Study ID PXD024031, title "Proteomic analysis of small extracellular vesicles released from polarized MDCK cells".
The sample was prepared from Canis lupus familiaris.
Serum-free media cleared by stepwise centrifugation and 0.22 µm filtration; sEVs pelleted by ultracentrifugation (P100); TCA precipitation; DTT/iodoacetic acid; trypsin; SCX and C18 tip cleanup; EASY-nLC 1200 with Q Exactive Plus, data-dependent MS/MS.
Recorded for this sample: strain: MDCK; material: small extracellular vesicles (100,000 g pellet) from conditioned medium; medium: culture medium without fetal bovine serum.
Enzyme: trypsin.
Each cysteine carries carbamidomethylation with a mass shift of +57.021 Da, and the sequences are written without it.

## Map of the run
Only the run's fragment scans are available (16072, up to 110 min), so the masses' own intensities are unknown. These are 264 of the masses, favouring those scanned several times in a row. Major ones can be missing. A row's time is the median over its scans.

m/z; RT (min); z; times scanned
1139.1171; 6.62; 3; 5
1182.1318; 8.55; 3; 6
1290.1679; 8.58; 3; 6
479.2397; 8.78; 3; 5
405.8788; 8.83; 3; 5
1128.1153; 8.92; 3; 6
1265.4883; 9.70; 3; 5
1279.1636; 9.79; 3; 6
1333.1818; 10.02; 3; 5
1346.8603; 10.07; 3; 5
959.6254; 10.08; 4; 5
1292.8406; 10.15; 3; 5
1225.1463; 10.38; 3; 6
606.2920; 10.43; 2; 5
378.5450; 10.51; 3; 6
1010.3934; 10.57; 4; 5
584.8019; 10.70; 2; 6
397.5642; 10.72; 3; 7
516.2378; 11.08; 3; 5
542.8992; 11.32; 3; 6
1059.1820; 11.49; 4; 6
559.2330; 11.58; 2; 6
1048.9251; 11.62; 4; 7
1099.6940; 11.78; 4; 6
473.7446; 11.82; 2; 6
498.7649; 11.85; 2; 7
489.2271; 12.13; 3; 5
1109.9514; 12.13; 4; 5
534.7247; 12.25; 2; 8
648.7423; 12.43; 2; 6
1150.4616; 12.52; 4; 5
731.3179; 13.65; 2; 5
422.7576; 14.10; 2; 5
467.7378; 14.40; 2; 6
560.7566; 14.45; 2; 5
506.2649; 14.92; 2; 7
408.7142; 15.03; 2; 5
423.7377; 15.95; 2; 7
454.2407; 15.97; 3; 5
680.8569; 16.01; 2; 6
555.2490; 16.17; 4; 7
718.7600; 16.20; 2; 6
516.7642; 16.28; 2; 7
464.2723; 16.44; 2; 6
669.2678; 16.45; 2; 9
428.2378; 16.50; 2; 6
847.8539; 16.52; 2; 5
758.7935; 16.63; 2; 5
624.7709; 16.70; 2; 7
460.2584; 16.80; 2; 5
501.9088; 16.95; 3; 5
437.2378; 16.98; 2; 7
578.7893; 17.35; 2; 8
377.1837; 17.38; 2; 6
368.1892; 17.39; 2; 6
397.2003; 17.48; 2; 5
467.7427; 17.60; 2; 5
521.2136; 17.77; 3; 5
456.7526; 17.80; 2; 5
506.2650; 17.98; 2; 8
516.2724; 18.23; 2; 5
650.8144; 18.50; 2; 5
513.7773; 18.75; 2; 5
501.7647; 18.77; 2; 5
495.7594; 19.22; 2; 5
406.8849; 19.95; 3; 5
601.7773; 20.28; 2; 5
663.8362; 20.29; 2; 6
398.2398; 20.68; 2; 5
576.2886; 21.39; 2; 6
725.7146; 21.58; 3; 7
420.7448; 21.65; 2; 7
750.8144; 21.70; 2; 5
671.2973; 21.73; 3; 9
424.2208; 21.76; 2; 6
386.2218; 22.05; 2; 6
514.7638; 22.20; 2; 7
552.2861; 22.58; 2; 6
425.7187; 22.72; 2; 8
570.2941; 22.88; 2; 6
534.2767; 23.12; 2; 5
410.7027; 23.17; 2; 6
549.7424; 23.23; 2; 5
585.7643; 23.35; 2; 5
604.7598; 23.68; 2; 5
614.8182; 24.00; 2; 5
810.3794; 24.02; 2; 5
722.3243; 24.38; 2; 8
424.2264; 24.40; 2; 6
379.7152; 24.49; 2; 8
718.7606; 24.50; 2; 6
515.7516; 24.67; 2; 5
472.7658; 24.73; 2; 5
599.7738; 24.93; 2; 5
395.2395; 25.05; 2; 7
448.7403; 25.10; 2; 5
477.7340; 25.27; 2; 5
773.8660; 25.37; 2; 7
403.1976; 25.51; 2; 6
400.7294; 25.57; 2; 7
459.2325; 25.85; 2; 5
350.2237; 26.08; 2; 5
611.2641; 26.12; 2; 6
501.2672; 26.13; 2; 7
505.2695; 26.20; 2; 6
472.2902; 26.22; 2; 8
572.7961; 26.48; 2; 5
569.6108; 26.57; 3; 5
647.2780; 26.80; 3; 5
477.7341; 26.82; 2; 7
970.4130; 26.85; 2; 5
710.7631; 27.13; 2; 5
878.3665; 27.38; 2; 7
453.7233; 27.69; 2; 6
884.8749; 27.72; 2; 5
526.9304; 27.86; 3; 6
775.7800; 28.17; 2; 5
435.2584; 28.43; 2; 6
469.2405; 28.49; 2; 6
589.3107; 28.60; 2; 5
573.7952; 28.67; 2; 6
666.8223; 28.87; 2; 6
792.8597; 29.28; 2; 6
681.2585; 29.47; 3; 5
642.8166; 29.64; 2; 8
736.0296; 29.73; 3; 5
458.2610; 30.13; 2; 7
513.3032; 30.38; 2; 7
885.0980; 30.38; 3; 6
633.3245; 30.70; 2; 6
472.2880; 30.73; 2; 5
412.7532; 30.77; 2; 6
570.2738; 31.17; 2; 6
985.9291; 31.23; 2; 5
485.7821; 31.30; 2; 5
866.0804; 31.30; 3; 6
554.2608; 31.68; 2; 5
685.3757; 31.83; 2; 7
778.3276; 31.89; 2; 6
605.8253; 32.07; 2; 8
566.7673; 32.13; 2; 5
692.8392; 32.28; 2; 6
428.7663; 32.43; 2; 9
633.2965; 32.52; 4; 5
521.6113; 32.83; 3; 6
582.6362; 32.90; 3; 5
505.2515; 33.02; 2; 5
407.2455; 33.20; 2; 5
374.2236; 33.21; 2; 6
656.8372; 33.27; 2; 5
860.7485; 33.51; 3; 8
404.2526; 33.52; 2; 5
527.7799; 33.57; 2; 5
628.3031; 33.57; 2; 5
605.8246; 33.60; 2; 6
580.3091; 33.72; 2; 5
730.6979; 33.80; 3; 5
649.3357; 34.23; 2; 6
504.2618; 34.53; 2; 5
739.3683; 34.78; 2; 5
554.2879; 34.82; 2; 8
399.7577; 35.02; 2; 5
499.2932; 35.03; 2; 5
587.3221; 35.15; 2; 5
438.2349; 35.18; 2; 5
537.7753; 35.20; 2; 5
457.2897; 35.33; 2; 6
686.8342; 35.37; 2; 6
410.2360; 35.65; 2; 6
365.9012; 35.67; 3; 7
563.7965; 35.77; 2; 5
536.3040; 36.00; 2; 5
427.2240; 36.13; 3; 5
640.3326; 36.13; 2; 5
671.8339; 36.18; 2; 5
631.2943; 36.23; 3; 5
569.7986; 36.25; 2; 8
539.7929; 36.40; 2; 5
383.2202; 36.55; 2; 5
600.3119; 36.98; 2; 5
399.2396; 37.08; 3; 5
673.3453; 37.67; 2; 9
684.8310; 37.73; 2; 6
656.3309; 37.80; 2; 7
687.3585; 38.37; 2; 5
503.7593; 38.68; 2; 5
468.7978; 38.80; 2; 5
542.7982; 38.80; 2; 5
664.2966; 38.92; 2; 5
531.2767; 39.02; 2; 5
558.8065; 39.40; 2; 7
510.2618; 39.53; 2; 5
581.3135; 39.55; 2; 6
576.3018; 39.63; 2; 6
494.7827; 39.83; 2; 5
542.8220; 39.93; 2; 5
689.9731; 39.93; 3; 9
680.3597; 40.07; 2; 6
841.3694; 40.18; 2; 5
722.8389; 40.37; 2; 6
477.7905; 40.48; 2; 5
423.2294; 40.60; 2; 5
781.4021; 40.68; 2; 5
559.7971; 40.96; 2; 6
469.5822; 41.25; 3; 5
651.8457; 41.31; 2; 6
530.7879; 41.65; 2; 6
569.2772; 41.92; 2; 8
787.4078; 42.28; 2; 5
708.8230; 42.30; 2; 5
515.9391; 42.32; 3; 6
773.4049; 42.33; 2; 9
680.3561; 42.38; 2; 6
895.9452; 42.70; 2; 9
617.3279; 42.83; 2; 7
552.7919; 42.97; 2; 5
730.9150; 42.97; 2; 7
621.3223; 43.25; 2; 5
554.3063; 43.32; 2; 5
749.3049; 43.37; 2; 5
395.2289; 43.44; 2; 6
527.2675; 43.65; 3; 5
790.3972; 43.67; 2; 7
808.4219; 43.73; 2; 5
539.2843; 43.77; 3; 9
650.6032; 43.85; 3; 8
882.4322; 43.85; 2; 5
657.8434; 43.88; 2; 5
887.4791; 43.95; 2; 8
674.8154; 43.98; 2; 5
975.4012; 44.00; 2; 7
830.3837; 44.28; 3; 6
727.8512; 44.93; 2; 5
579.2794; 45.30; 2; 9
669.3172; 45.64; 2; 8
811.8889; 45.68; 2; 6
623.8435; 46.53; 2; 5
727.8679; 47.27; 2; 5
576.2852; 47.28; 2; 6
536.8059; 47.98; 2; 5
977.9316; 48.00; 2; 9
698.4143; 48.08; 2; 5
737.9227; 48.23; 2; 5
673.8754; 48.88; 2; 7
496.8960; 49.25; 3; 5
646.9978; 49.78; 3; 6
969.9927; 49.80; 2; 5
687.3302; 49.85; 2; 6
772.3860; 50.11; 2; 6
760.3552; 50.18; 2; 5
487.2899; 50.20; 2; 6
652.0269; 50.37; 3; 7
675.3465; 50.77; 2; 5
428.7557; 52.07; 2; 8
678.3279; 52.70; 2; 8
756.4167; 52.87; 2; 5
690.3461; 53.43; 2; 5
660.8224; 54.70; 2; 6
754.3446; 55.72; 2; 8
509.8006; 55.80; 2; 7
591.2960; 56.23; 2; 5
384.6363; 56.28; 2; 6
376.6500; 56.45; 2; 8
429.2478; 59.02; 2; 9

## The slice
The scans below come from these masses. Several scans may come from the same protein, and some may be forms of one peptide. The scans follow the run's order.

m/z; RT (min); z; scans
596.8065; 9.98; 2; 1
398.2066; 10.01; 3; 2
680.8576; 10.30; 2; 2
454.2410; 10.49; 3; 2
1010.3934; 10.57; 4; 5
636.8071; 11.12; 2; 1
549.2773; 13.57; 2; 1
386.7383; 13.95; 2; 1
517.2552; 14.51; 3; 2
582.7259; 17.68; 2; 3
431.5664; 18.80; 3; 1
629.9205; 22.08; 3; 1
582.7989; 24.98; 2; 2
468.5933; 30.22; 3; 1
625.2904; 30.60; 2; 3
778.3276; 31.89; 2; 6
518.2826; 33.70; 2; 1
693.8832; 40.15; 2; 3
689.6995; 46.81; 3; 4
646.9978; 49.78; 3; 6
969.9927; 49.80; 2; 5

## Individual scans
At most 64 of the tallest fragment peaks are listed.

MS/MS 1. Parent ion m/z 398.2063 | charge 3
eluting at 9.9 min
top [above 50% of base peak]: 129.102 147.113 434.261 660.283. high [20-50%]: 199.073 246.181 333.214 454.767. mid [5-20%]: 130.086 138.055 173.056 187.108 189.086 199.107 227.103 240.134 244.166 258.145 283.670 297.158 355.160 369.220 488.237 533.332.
Interpreted peaks:
434.261: y4
660.283: b6
129.102: y1-H2O
147.113: y1
333.214: y3
246.181: y2
130.086: y1-NH3
533.332: y5
258.145: b2
240.134: b2-H2O
189.086: int. TS
187.108: int. SV
488.237: b4
173.056: int. GD
Plausible peptides:
1. KETEGDVTSVK - almost certain, 99%

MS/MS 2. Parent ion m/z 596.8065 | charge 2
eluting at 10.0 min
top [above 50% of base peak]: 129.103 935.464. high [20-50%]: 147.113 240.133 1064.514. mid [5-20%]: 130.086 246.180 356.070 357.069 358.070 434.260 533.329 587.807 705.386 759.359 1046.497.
Same neutral mass as scan 1, at another charge and at about the same time. Shared peaks include that scan's y1, y2, y4 and y5.
Interpreted peaks:
129.103: y1-H2O
935.464: y9
1064.514: y10
147.113: y1
240.133: b2-H2O
1046.497: b10
130.086: y1-NH3
533.329: y5
705.386: y7
434.260: y4
759.359: b7
246.180: y2
587.807: precursor-H2O++
Plausible peptides:
1. KETEGDVTSVK - almost certain, 99%

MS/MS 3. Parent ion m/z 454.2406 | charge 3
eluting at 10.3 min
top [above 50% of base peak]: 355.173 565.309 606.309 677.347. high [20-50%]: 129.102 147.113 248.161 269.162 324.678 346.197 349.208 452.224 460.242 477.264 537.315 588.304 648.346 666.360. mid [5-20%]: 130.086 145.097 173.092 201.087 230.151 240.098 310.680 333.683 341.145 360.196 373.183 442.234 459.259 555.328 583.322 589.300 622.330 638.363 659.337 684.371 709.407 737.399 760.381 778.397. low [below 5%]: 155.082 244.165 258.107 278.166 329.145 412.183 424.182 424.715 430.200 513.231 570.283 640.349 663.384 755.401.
Interpreted peaks:
355.173: b3-H2O
565.309: b5-H2O
606.309: y5
677.347: y6
666.360: b6-H2O
477.264: y4
349.208: y3
460.242: y4-NH3
147.113: y1
452.224: b4-H2O
129.102: y1-H2O
248.161: y2
588.304: y5-H2O
737.399: b7-H2O
778.397: y7
173.092: int. TA
333.683: b6-H2O++
459.259: y4-H2O
583.322: b5
240.098: int. EQ-H2O
145.097: int. TA-CO
659.337: y6-H2O
201.087: int. AE
760.381: y7-H2O
230.151: y2-H2O
555.328: a5
684.371: b6
130.086: y1-NH3
373.183: b3
329.145: int. AEQ
258.107: int. EQ
755.401: b7
155.082: int. TA-H2O
Plausible peptides:
1. ESRPLTAEQTTK - almost certain, 99%

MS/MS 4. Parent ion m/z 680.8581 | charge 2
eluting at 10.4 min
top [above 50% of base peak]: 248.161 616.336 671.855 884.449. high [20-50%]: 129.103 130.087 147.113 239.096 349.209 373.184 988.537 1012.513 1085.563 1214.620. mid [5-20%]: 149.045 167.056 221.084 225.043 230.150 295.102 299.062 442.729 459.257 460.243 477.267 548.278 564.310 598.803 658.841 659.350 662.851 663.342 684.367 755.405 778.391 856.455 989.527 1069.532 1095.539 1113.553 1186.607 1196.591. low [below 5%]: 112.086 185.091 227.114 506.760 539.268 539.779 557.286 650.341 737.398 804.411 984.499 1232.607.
Same neutral mass as scan 3, in a different charge state and at about the same time. The peaks in common include that scan's b3, b6, b7, y1, y2, y3, y4 and y7.
Interpreted peaks:
671.855: precursor-H2O++
616.336: y11++
884.449: b8
248.161: y2
147.113: y1
129.103: y1-H2O
373.184: b3
1012.513: b9
988.537: y9
349.209: y3
1214.620: b11
130.087: y1-NH3
1085.563: a10
548.278: b10-H2O++
1113.553: b10
755.405: b7
477.267: y4
598.803: b11-H2O++
1095.539: b10-H2O
856.455: a8
460.243: y4-NH3
1186.607: a11
442.729: b8++
230.150: y2-H2O
459.257: y4-H2O
684.367: b6
778.391: y7
564.310: y10-NH3++
1196.591: b11-H2O
506.760: b9++
737.398: b7-H2O
557.286: b10++
112.086: Imm-R-NH3
Plausible peptides:
1. ESRPLTAEQTTK - almost certain, 99%

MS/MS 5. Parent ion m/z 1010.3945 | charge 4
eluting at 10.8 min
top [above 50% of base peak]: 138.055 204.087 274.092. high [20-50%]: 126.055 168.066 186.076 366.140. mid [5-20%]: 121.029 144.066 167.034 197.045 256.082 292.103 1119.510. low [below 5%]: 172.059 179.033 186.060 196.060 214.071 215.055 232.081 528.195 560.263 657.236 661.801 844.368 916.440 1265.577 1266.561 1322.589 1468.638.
Interpreted peaks: -
Plausible peptides: none found

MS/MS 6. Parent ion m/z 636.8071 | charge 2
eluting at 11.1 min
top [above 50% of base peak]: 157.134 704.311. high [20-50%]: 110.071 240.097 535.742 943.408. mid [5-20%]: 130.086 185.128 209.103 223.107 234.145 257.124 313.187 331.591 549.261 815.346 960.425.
Interpreted peaks:
704.311: y6
157.134: a2
943.408: y8-NH3
535.742: y9-H2O++
185.128: b2
815.346: y7-NH3
257.124: int. QQ
313.187: b3
960.425: y8
234.145: y2
130.086: y1-NH3
Plausible peptides:
1. ALQQQPEDESK - highly likely, 90%

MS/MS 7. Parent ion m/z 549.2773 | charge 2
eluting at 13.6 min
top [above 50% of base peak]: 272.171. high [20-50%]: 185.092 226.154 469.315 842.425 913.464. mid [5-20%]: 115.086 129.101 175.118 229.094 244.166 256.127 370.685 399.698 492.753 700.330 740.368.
Interpreted peaks:
185.092: b2
226.154: y2-H2O
842.425: y7
469.315: y4
913.464: y8
129.101: y1-H2O
244.166: y2
256.127: b3
492.753: y9++
Plausible peptides:
1. (+42.01)-AAADEEPKPK - almost certain, 99%

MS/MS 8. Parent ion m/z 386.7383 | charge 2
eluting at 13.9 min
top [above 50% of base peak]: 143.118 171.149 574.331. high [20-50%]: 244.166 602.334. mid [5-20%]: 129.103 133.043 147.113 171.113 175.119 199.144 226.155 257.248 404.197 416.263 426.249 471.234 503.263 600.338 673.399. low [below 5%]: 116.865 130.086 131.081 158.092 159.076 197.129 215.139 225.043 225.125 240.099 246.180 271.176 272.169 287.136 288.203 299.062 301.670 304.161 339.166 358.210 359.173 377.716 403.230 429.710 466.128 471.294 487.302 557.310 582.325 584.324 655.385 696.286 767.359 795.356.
Interpreted peaks:
574.331: y5
171.149: a2
199.144: b2
175.119: y1
673.399: y6
416.263: y3
487.302: y4
287.136: int. SAQ
271.176: y2-NH3
159.076: int. SA
288.203: y2
131.081: int. SA-CO
158.092: y1-NH3
557.310: y5-NH3
655.385: y6-H2O
Plausible peptides:
1. VVSAQIR - almost certain, 99%

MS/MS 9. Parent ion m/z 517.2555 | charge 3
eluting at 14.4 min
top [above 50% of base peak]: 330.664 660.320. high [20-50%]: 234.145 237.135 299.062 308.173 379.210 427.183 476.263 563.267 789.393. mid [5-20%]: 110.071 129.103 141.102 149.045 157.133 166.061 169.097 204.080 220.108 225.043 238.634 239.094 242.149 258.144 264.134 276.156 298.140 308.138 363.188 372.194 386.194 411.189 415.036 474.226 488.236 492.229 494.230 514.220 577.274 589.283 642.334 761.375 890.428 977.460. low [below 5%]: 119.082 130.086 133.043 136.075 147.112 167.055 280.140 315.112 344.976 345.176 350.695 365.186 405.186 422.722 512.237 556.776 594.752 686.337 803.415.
Interpreted peaks:
660.320: y6
330.664: y6++
379.210: b4
237.135: b2
476.263: b5
563.267: y5
308.173: b3
427.183: int. PAEE
234.145: y2
789.393: b8
129.103: y1-H2O
642.334: b7-H2O
761.375: y7
492.229: y4
577.274: y11-H2O++
411.189: int. PPSE
386.194: b8-H2O++
110.071: Imm-H
169.097: int. AP
238.634: b5++
298.140: int. PAE
363.188: y3
890.428: b9
474.226: y4-H2O
141.102: int. AP-CO
345.176: y3-H2O
147.112: y1
512.237: int. PPSET
280.140: int. HAA
130.086: y1-NH3
Plausible peptides:
1. VHAAPPSETPAEESK - almost certain, 99%

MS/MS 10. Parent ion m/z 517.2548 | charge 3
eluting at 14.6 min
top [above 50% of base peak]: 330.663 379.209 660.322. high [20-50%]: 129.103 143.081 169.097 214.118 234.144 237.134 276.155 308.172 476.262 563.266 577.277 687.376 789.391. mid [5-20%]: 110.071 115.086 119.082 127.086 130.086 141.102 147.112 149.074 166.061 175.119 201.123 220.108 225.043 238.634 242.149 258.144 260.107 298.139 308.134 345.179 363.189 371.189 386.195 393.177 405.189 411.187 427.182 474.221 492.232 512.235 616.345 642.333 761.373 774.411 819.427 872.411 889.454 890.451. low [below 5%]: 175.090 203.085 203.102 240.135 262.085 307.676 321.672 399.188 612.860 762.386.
The same precursor as scan 9 and at about the same time. Recurring here: scan 9's y1, y2, y3, y4, y5, y6, y6++ and y7.
Interpreted peaks:
660.322: y6
330.663: y6++
379.209: b4
476.262: b5
237.134: b2
308.172: b3
129.103: y1-H2O
789.391: b8
234.144: y2
577.277: y11-H2O++
563.266: y5
169.097: int. AP
147.112: y1
642.333: b7-H2O
761.373: y7
427.182: int. PAEE
386.195: b8-H2O++
238.634: b5++
411.187: int. PPSE
130.086: y1-NH3
298.139: int. PAE
474.221: y4-H2O
363.189: y3
141.102: int. AP-CO
492.232: y4
110.071: Imm-H
345.179: y3-H2O
512.235: int. PPSET
240.135: int. AAP
399.188: int. ETPA
321.672: b7-H2O++
Plausible peptides:
1. VHAAPPSETPAEESK - almost certain, 99%
Apparently also in the isolation window: AAAMANNLQK, 2+, precursor 516.27. Ions: b2 143.081, b3 214.118, y5 616.345, y6 687.376, y8 889.454

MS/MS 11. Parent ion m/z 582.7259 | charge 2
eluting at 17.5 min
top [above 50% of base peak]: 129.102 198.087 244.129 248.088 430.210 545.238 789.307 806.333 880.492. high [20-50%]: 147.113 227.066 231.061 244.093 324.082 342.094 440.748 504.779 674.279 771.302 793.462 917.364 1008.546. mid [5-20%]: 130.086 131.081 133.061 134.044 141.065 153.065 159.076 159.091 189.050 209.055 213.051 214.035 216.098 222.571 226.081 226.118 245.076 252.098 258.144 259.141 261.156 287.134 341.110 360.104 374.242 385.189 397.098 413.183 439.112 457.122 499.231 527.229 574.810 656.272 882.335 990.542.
Interpreted peaks:
789.307: b6
545.238: b4
430.210: b3
248.088: y2
244.129: b2
674.279: b5
231.061: y2-NH3
771.302: b6-H2O
917.364: b7
342.094: int. DED-H2O
134.044: y1
226.118: b2-H2O
360.104: int. DED
527.229: b4-H2O
413.183: b3-NH3
656.272: b5-H2O
159.091: Imm-W
Plausible peptides:
1. KDWDEDQND - almost certain, 99%

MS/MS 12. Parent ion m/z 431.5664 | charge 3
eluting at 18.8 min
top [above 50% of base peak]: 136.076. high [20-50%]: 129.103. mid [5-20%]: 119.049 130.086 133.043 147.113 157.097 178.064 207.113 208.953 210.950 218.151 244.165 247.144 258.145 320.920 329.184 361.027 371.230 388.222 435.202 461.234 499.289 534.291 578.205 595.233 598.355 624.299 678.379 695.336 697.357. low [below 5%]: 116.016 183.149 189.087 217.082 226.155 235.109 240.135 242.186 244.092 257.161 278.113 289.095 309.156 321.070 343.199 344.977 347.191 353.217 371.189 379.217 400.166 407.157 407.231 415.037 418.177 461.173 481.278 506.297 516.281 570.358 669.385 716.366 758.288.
Interpreted peaks:
136.076: Imm-Y
129.103: y1-H2O
624.299: y5
499.289: b5
598.355: b6
461.234: y4
695.336: y6
147.113: y1
218.151: y2
157.097: int. VG
130.086: y1-NH3
207.113: int. AY-CO
329.184: y3-H2O
347.191: y3
278.113: int. YN
407.157: int. YNE
570.358: a6
481.278: b5-H2O
244.092: int. NE
235.109: int. AY
669.385: b7
Plausible peptides:
1. KVVGDVAYNEAK - almost certain, 99%
Apparently also in the isolation window: KLEYYCCQK, 3+, precursor 431.20. Ions: b2 242.186, b3 371.230, y3 435.202, b4 534.291, y4 595.233, b5 697.357

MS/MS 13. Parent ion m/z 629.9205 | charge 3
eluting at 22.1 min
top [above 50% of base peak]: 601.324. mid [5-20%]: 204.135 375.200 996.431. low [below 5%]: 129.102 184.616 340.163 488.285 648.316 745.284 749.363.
Interpreted peaks:
204.135: y2
375.200: y4
996.431: y9
749.363: y7
648.316: y6
129.102: y1-H2O
488.285: y5
Plausible peptides:
1. QGENGQMM(+15.99)SCTCLGNGK - about even, 50%
2. QGENGQM(+15.99)MSCTCLGNGK - less likely, 35%
Same sequence; the site is what is uncertain.

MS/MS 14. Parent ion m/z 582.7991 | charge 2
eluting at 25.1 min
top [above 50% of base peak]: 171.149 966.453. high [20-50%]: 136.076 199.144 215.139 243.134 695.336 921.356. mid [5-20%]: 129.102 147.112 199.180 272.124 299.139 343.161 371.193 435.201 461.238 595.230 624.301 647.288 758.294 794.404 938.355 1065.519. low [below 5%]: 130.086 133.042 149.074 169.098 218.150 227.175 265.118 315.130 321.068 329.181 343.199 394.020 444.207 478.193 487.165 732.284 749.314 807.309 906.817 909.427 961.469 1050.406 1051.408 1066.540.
Relative to scan 12, the neutral mass is about 128.09 Da lighter. Recurring here: that scan's y1, y2, y4, y5 and y6. Shifted by that mass: scan 12's b5 to 371.193 (b4 here).
Interpreted peaks:
171.149: a2
966.453: y9
199.144: b2
695.336: y6
136.076: Imm-Y
794.404: y7
272.124: int. VGD
461.238: y4
624.301: y5
129.102: y1-H2O
1065.519: y10
147.112: y1
371.193: b4
343.161: int. GDVA
909.427: y8
218.150: y2
444.207: y4-NH3
315.130: int. NEA
478.193: int. AYNE
343.199: a4
130.086: y1-NH3
329.181: y3-H2O
Plausible peptides:
1. VVGDVAYNEAK - almost certain, 99%
Apparently also in the isolation window: LEYYCCQK, 2+, precursor 582.25. Ions: b2 243.134, y3 435.201, y4 595.230, y5 758.294, y6 921.356, y7 1050.406

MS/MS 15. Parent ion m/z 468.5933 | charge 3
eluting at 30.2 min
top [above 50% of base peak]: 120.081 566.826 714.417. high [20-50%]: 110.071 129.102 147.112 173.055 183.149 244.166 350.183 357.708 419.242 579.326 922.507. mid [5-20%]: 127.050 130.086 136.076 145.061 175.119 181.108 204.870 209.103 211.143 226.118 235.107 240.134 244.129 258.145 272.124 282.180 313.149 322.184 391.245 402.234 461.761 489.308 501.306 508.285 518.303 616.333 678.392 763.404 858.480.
Interpreted peaks:
714.417: y6
566.826: y10++
183.149: int. PL-CO
110.071: Imm-H
129.102: y1-H2O
173.055: b2
922.507: y8
147.112: y1
419.242: int. PLAH
357.708: y6++
211.143: int. PL
145.061: a2
209.103: int. AH
244.129: a3
258.145: y2-NH3
518.303: y9++
272.124: b3
489.308: y4
461.761: y8++
282.180: int. PLA
226.118: int. PQ
130.086: y1-NH3
181.108: int. AH-CO
Plausible peptides:
1. DGVPLAHPQTLQK - almost certain, 99%

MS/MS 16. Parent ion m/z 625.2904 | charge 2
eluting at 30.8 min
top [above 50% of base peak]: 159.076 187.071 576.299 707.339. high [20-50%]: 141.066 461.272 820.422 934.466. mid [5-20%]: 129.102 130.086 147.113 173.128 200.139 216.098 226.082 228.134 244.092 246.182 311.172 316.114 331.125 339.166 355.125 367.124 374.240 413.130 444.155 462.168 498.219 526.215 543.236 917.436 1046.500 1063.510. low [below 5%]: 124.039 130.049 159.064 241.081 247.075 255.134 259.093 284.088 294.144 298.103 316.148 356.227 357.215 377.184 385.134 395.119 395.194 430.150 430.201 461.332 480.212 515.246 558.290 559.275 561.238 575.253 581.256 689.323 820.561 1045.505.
Interpreted peaks:
707.339: y6
187.071: b2
576.299: y5
159.076: a2
461.272: y4
820.422: y7
934.466: y8
246.182: y2
147.113: y1
244.092: int. EN
1063.510: y9
226.082: int. EN-H2O
413.130: b4-NH3
543.236: b5
216.098: int. SQ
462.168: int. MDSQ
526.215: b5-NH3
316.114: b3
130.086: y1-NH3
129.102: y1-H2O
200.139: int. NL-CO
228.134: int. NL
917.436: y8-NH3
331.125: int. DSQ
374.240: y3
1045.505: y9-H2O
259.093: int. EE
298.103: b3-H2O
241.081: int. EE-H2O
247.075: int. MD
559.275: y5-NH3
689.323: y6-H2O
356.227: y3-H2O
357.215: y3-NH3
515.246: a5
558.290: y5-H2O
Plausible peptides:
1. GEENLMDSQVK - almost certain, 99%

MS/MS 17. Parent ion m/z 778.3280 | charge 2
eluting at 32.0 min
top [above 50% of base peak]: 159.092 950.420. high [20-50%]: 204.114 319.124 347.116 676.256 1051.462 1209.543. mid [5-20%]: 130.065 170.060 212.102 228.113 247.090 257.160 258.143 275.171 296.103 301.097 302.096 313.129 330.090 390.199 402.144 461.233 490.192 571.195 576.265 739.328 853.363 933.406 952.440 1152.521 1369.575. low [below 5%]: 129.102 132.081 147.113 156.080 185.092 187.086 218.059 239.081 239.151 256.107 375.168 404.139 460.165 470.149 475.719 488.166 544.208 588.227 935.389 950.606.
Interpreted peaks:
950.420: y8
159.092: Imm-W
1209.543: y11
347.116: b2
676.256: int. PNYDAD
1051.462: y9
319.124: a2
461.233: y4
576.265: y5
490.192: int. PNYD
258.143: y2-NH3
275.171: y2
302.096: int. DAD
1369.575: y12
257.160: y2-H2O
739.328: y6
1152.521: y10
933.406: y8-NH3
390.199: y3
853.363: y7
212.102: int. PN
588.227: b5-H2O
147.113: y1
218.059: int. CG
404.139: b3
129.102: y1-H2O
475.719: y8++
375.168: int. PNY
Plausible peptides:
1. WCGTTPNYDADQK - almost certain, 99%

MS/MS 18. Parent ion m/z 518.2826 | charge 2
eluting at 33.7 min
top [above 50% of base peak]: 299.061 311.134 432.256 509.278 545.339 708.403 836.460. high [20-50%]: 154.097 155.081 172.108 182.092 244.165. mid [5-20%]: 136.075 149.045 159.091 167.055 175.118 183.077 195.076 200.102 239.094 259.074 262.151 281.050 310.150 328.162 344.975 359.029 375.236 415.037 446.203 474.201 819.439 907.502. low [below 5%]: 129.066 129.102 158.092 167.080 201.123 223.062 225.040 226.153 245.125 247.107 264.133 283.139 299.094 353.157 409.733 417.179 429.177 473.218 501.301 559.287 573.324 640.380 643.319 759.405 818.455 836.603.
Interpreted peaks:
432.256: y4
311.134: b3-NH3
509.278: precursor-H2O++
708.403: y6
545.339: y5
836.460: y7
182.092: b2-H2O
172.108: a2
262.151: y2
200.102: b2
175.118: y1
310.150: b3-H2O
183.077: b2-NH3
907.502: y8
819.439: y7-NH3
474.201: b4-NH3
375.236: y3
136.075: Imm-Y
328.162: b3
818.455: y7-H2O
201.123: int. LS
158.092: y1-NH3
409.733: y7-H2O++
473.218: b4-H2O
245.125: y2-NH3
643.319: b6-H2O
Plausible peptides:
1. QAQYLGLSR - almost certain, 99%

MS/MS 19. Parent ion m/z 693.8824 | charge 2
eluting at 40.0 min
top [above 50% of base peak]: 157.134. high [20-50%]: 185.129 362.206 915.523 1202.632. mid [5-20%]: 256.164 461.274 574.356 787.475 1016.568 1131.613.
Interpreted peaks:
157.134: a2
185.129: b2
1202.632: y13
362.206: y4
915.523: y10
574.356: y6
461.274: y5
787.475: y8
1016.568: y11
1131.613: y12
256.164: b3
Plausible peptides:
1. AIADTGANVIVTGGK - almost certain, 99%

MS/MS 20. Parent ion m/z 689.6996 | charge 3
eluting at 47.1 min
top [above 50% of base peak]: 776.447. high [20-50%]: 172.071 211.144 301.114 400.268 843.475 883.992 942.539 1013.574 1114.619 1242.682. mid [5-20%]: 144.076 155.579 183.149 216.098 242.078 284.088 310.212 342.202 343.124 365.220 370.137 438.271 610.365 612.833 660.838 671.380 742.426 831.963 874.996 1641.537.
Interpreted peaks:
776.447: y14++
301.114: b3
172.071: b2
843.475: y7
883.992: y16++
1013.574: y9
942.539: y8
211.144: int. PL
1242.682: y11
1114.619: y10
400.268: y3
671.380: y12++
284.088: b3-NH3
438.271: int. QPLV
742.426: y6
310.212: int. PLV
831.963: y15-NH3++
612.833: y11-H2O++
370.137: b4-H2O
216.098: int. SQ
144.076: a2
183.149: int. PL-CO
874.996: y16-H2O++
610.365: y5-H2O
Plausible peptides:
1. NGESQPLVQTAVTNIDRPK - almost certain, 99%

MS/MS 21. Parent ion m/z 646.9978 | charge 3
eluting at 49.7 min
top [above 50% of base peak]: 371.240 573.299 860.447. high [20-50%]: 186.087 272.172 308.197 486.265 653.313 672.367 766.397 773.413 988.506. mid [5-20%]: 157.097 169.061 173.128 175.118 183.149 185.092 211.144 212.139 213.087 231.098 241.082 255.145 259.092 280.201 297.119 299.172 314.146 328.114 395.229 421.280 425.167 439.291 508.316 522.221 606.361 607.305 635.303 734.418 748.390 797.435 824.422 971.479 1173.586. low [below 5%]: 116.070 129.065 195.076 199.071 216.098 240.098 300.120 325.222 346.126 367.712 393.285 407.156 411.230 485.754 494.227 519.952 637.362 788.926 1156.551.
Interpreted peaks:
573.299: y5
860.447: y8
371.240: y3
672.367: y6
272.172: y2
773.413: y7
186.087: int. GQ
988.506: y9
486.265: y4
766.397: b7
653.313: b6
308.197: int. PPL
421.280: int. PPLI
241.082: b2-H2O
797.435: y15++
231.098: a2
635.303: b6-H2O
328.114: b3-H2O
425.167: b4-H2O
748.390: b7-H2O
1173.586: y11
259.092: b2
175.118: y1
314.146: int. GQQ
255.145: y2-NH3
971.479: y9-NH3
522.221: b5-H2O
157.097: int. SP-CO
395.229: int. SPPL
211.144: int. PL
185.092: int. SP
606.361: int. PPLIGQ
299.172: int. IGQ
183.149: int. PL-CO
788.926: y15-NH3++
485.754: y9-H2O++
346.126: b3
637.362: int. PLIGQQ
1156.551: y11-NH3
216.098: int. QS
Plausible peptides:
1. EESPPLIGQQSTVSDVPR - almost certain, 99%

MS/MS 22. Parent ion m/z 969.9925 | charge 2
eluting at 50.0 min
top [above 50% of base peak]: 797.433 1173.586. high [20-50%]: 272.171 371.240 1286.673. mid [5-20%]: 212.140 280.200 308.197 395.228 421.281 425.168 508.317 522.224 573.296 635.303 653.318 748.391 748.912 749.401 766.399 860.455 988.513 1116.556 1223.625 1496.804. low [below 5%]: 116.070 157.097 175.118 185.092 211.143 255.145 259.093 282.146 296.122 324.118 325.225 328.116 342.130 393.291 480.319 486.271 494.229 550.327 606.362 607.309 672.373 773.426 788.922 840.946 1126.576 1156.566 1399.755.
The same neutral mass as scan 21, at another charge and at about the same time. Shared peaks include scan 21's y4, y5, y6, y7, y8, y9, y11 and y15++.
Interpreted peaks:
797.433: y15++
1173.586: y11
1286.673: y12
272.171: y2
371.240: y3
766.399: b7
1496.804: y14
308.197: int. PPL
573.296: y5
421.281: int. PPLI
860.455: y8
1116.556: y10
748.912: y14++
988.513: y9
425.168: b4-H2O
635.303: b6-H2O
395.228: int. SPPL
748.391: b7-H2O
653.318: b6
522.224: b5-H2O
773.426: y7
486.271: y4
1399.755: y13
185.092: int. SP
672.373: y6
788.922: y15-NH3++
157.097: int. SP-CO
606.362: int. PPLIGQ
211.143: int. PL
259.093: b2
328.116: b3-H2O
840.946: y16++
255.145: y2-NH3
1156.566: y11-NH3
282.146: int. SPP
175.118: y1
Plausible peptides:
1. EESPPLIGQQSTVSDVPR - almost certain, 99%

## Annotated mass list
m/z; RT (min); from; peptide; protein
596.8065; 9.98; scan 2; KETEGDVTSVK; T-complex protein 1 subunit theta (A0A8C0TFJ8)
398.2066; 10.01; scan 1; KETEGDVTSVK; T-complex protein 1 subunit theta (A0A8C0TFJ8)
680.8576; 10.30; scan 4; ESRPLTAEQTTK; FN1
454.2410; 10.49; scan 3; ESRPLTAEQTTK; FN1
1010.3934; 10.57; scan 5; unlabelled; -
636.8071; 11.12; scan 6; ALQQQPEDESK; SRP68
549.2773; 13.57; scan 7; (+42.01)-AAADEEPKPK; ADK
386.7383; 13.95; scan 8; VVSAQIR; MTHFD1
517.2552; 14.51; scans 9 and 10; VHAAPPSETPAEESK; PHPT1
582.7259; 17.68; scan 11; KDWDEDQND; T-complex protein 1 subunit theta (A0A8C0TFJ8)
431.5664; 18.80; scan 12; KVVGDVAYNEAK; MTHFD1
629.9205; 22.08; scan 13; QGENGQMM(+15.99)SCTCLGNGK (site uncertain); FN1
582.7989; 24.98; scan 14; VVGDVAYNEAK; MTHFD1
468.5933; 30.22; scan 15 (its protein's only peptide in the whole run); DGVPLAHPQTLQK; PRSS22 (rests on one peptide)
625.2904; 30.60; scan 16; GEENLMDSQVK; T-complex protein 1 subunit theta (A0A8C0TFJ8)
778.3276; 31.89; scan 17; WCGTTPNYDADQK; FN1
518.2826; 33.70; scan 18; QAQYLGLSR; AHCY
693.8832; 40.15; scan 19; AIADTGANVIVTGGK; T-complex protein 1 subunit theta (A0A8C0TFJ8)
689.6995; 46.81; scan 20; NGESQPLVQTAVTNIDRPK; a variant or close relative of FN1
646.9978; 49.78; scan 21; EESPPLIGQQSTVSDVPR; a variant or close relative of FN1
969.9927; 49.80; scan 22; EESPPLIGQQSTVSDVPR; a variant or close relative of FN1

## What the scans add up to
- Scans 1, 2, 11, 16 and 19: 4 peptides of T-complex protein 1 subunit theta (A0A8C0TFJ8). These scans cover residues 381-391, 427-452 and 696-704 of its 704 residues.
- Scans 3, 4, 13, 17, 20, 21 and 22: 5 peptides of Fibronectin (FN1, Q28275) or of its close relatives.
- Scans 8, 12 and 14: 3 peptides of C-1-tetrahydrofolate synthase, cytoplasmic (MTHFD1, A0A8C0QQP0). These scans cover residues 11-17 and 251-262 of its 935 residues.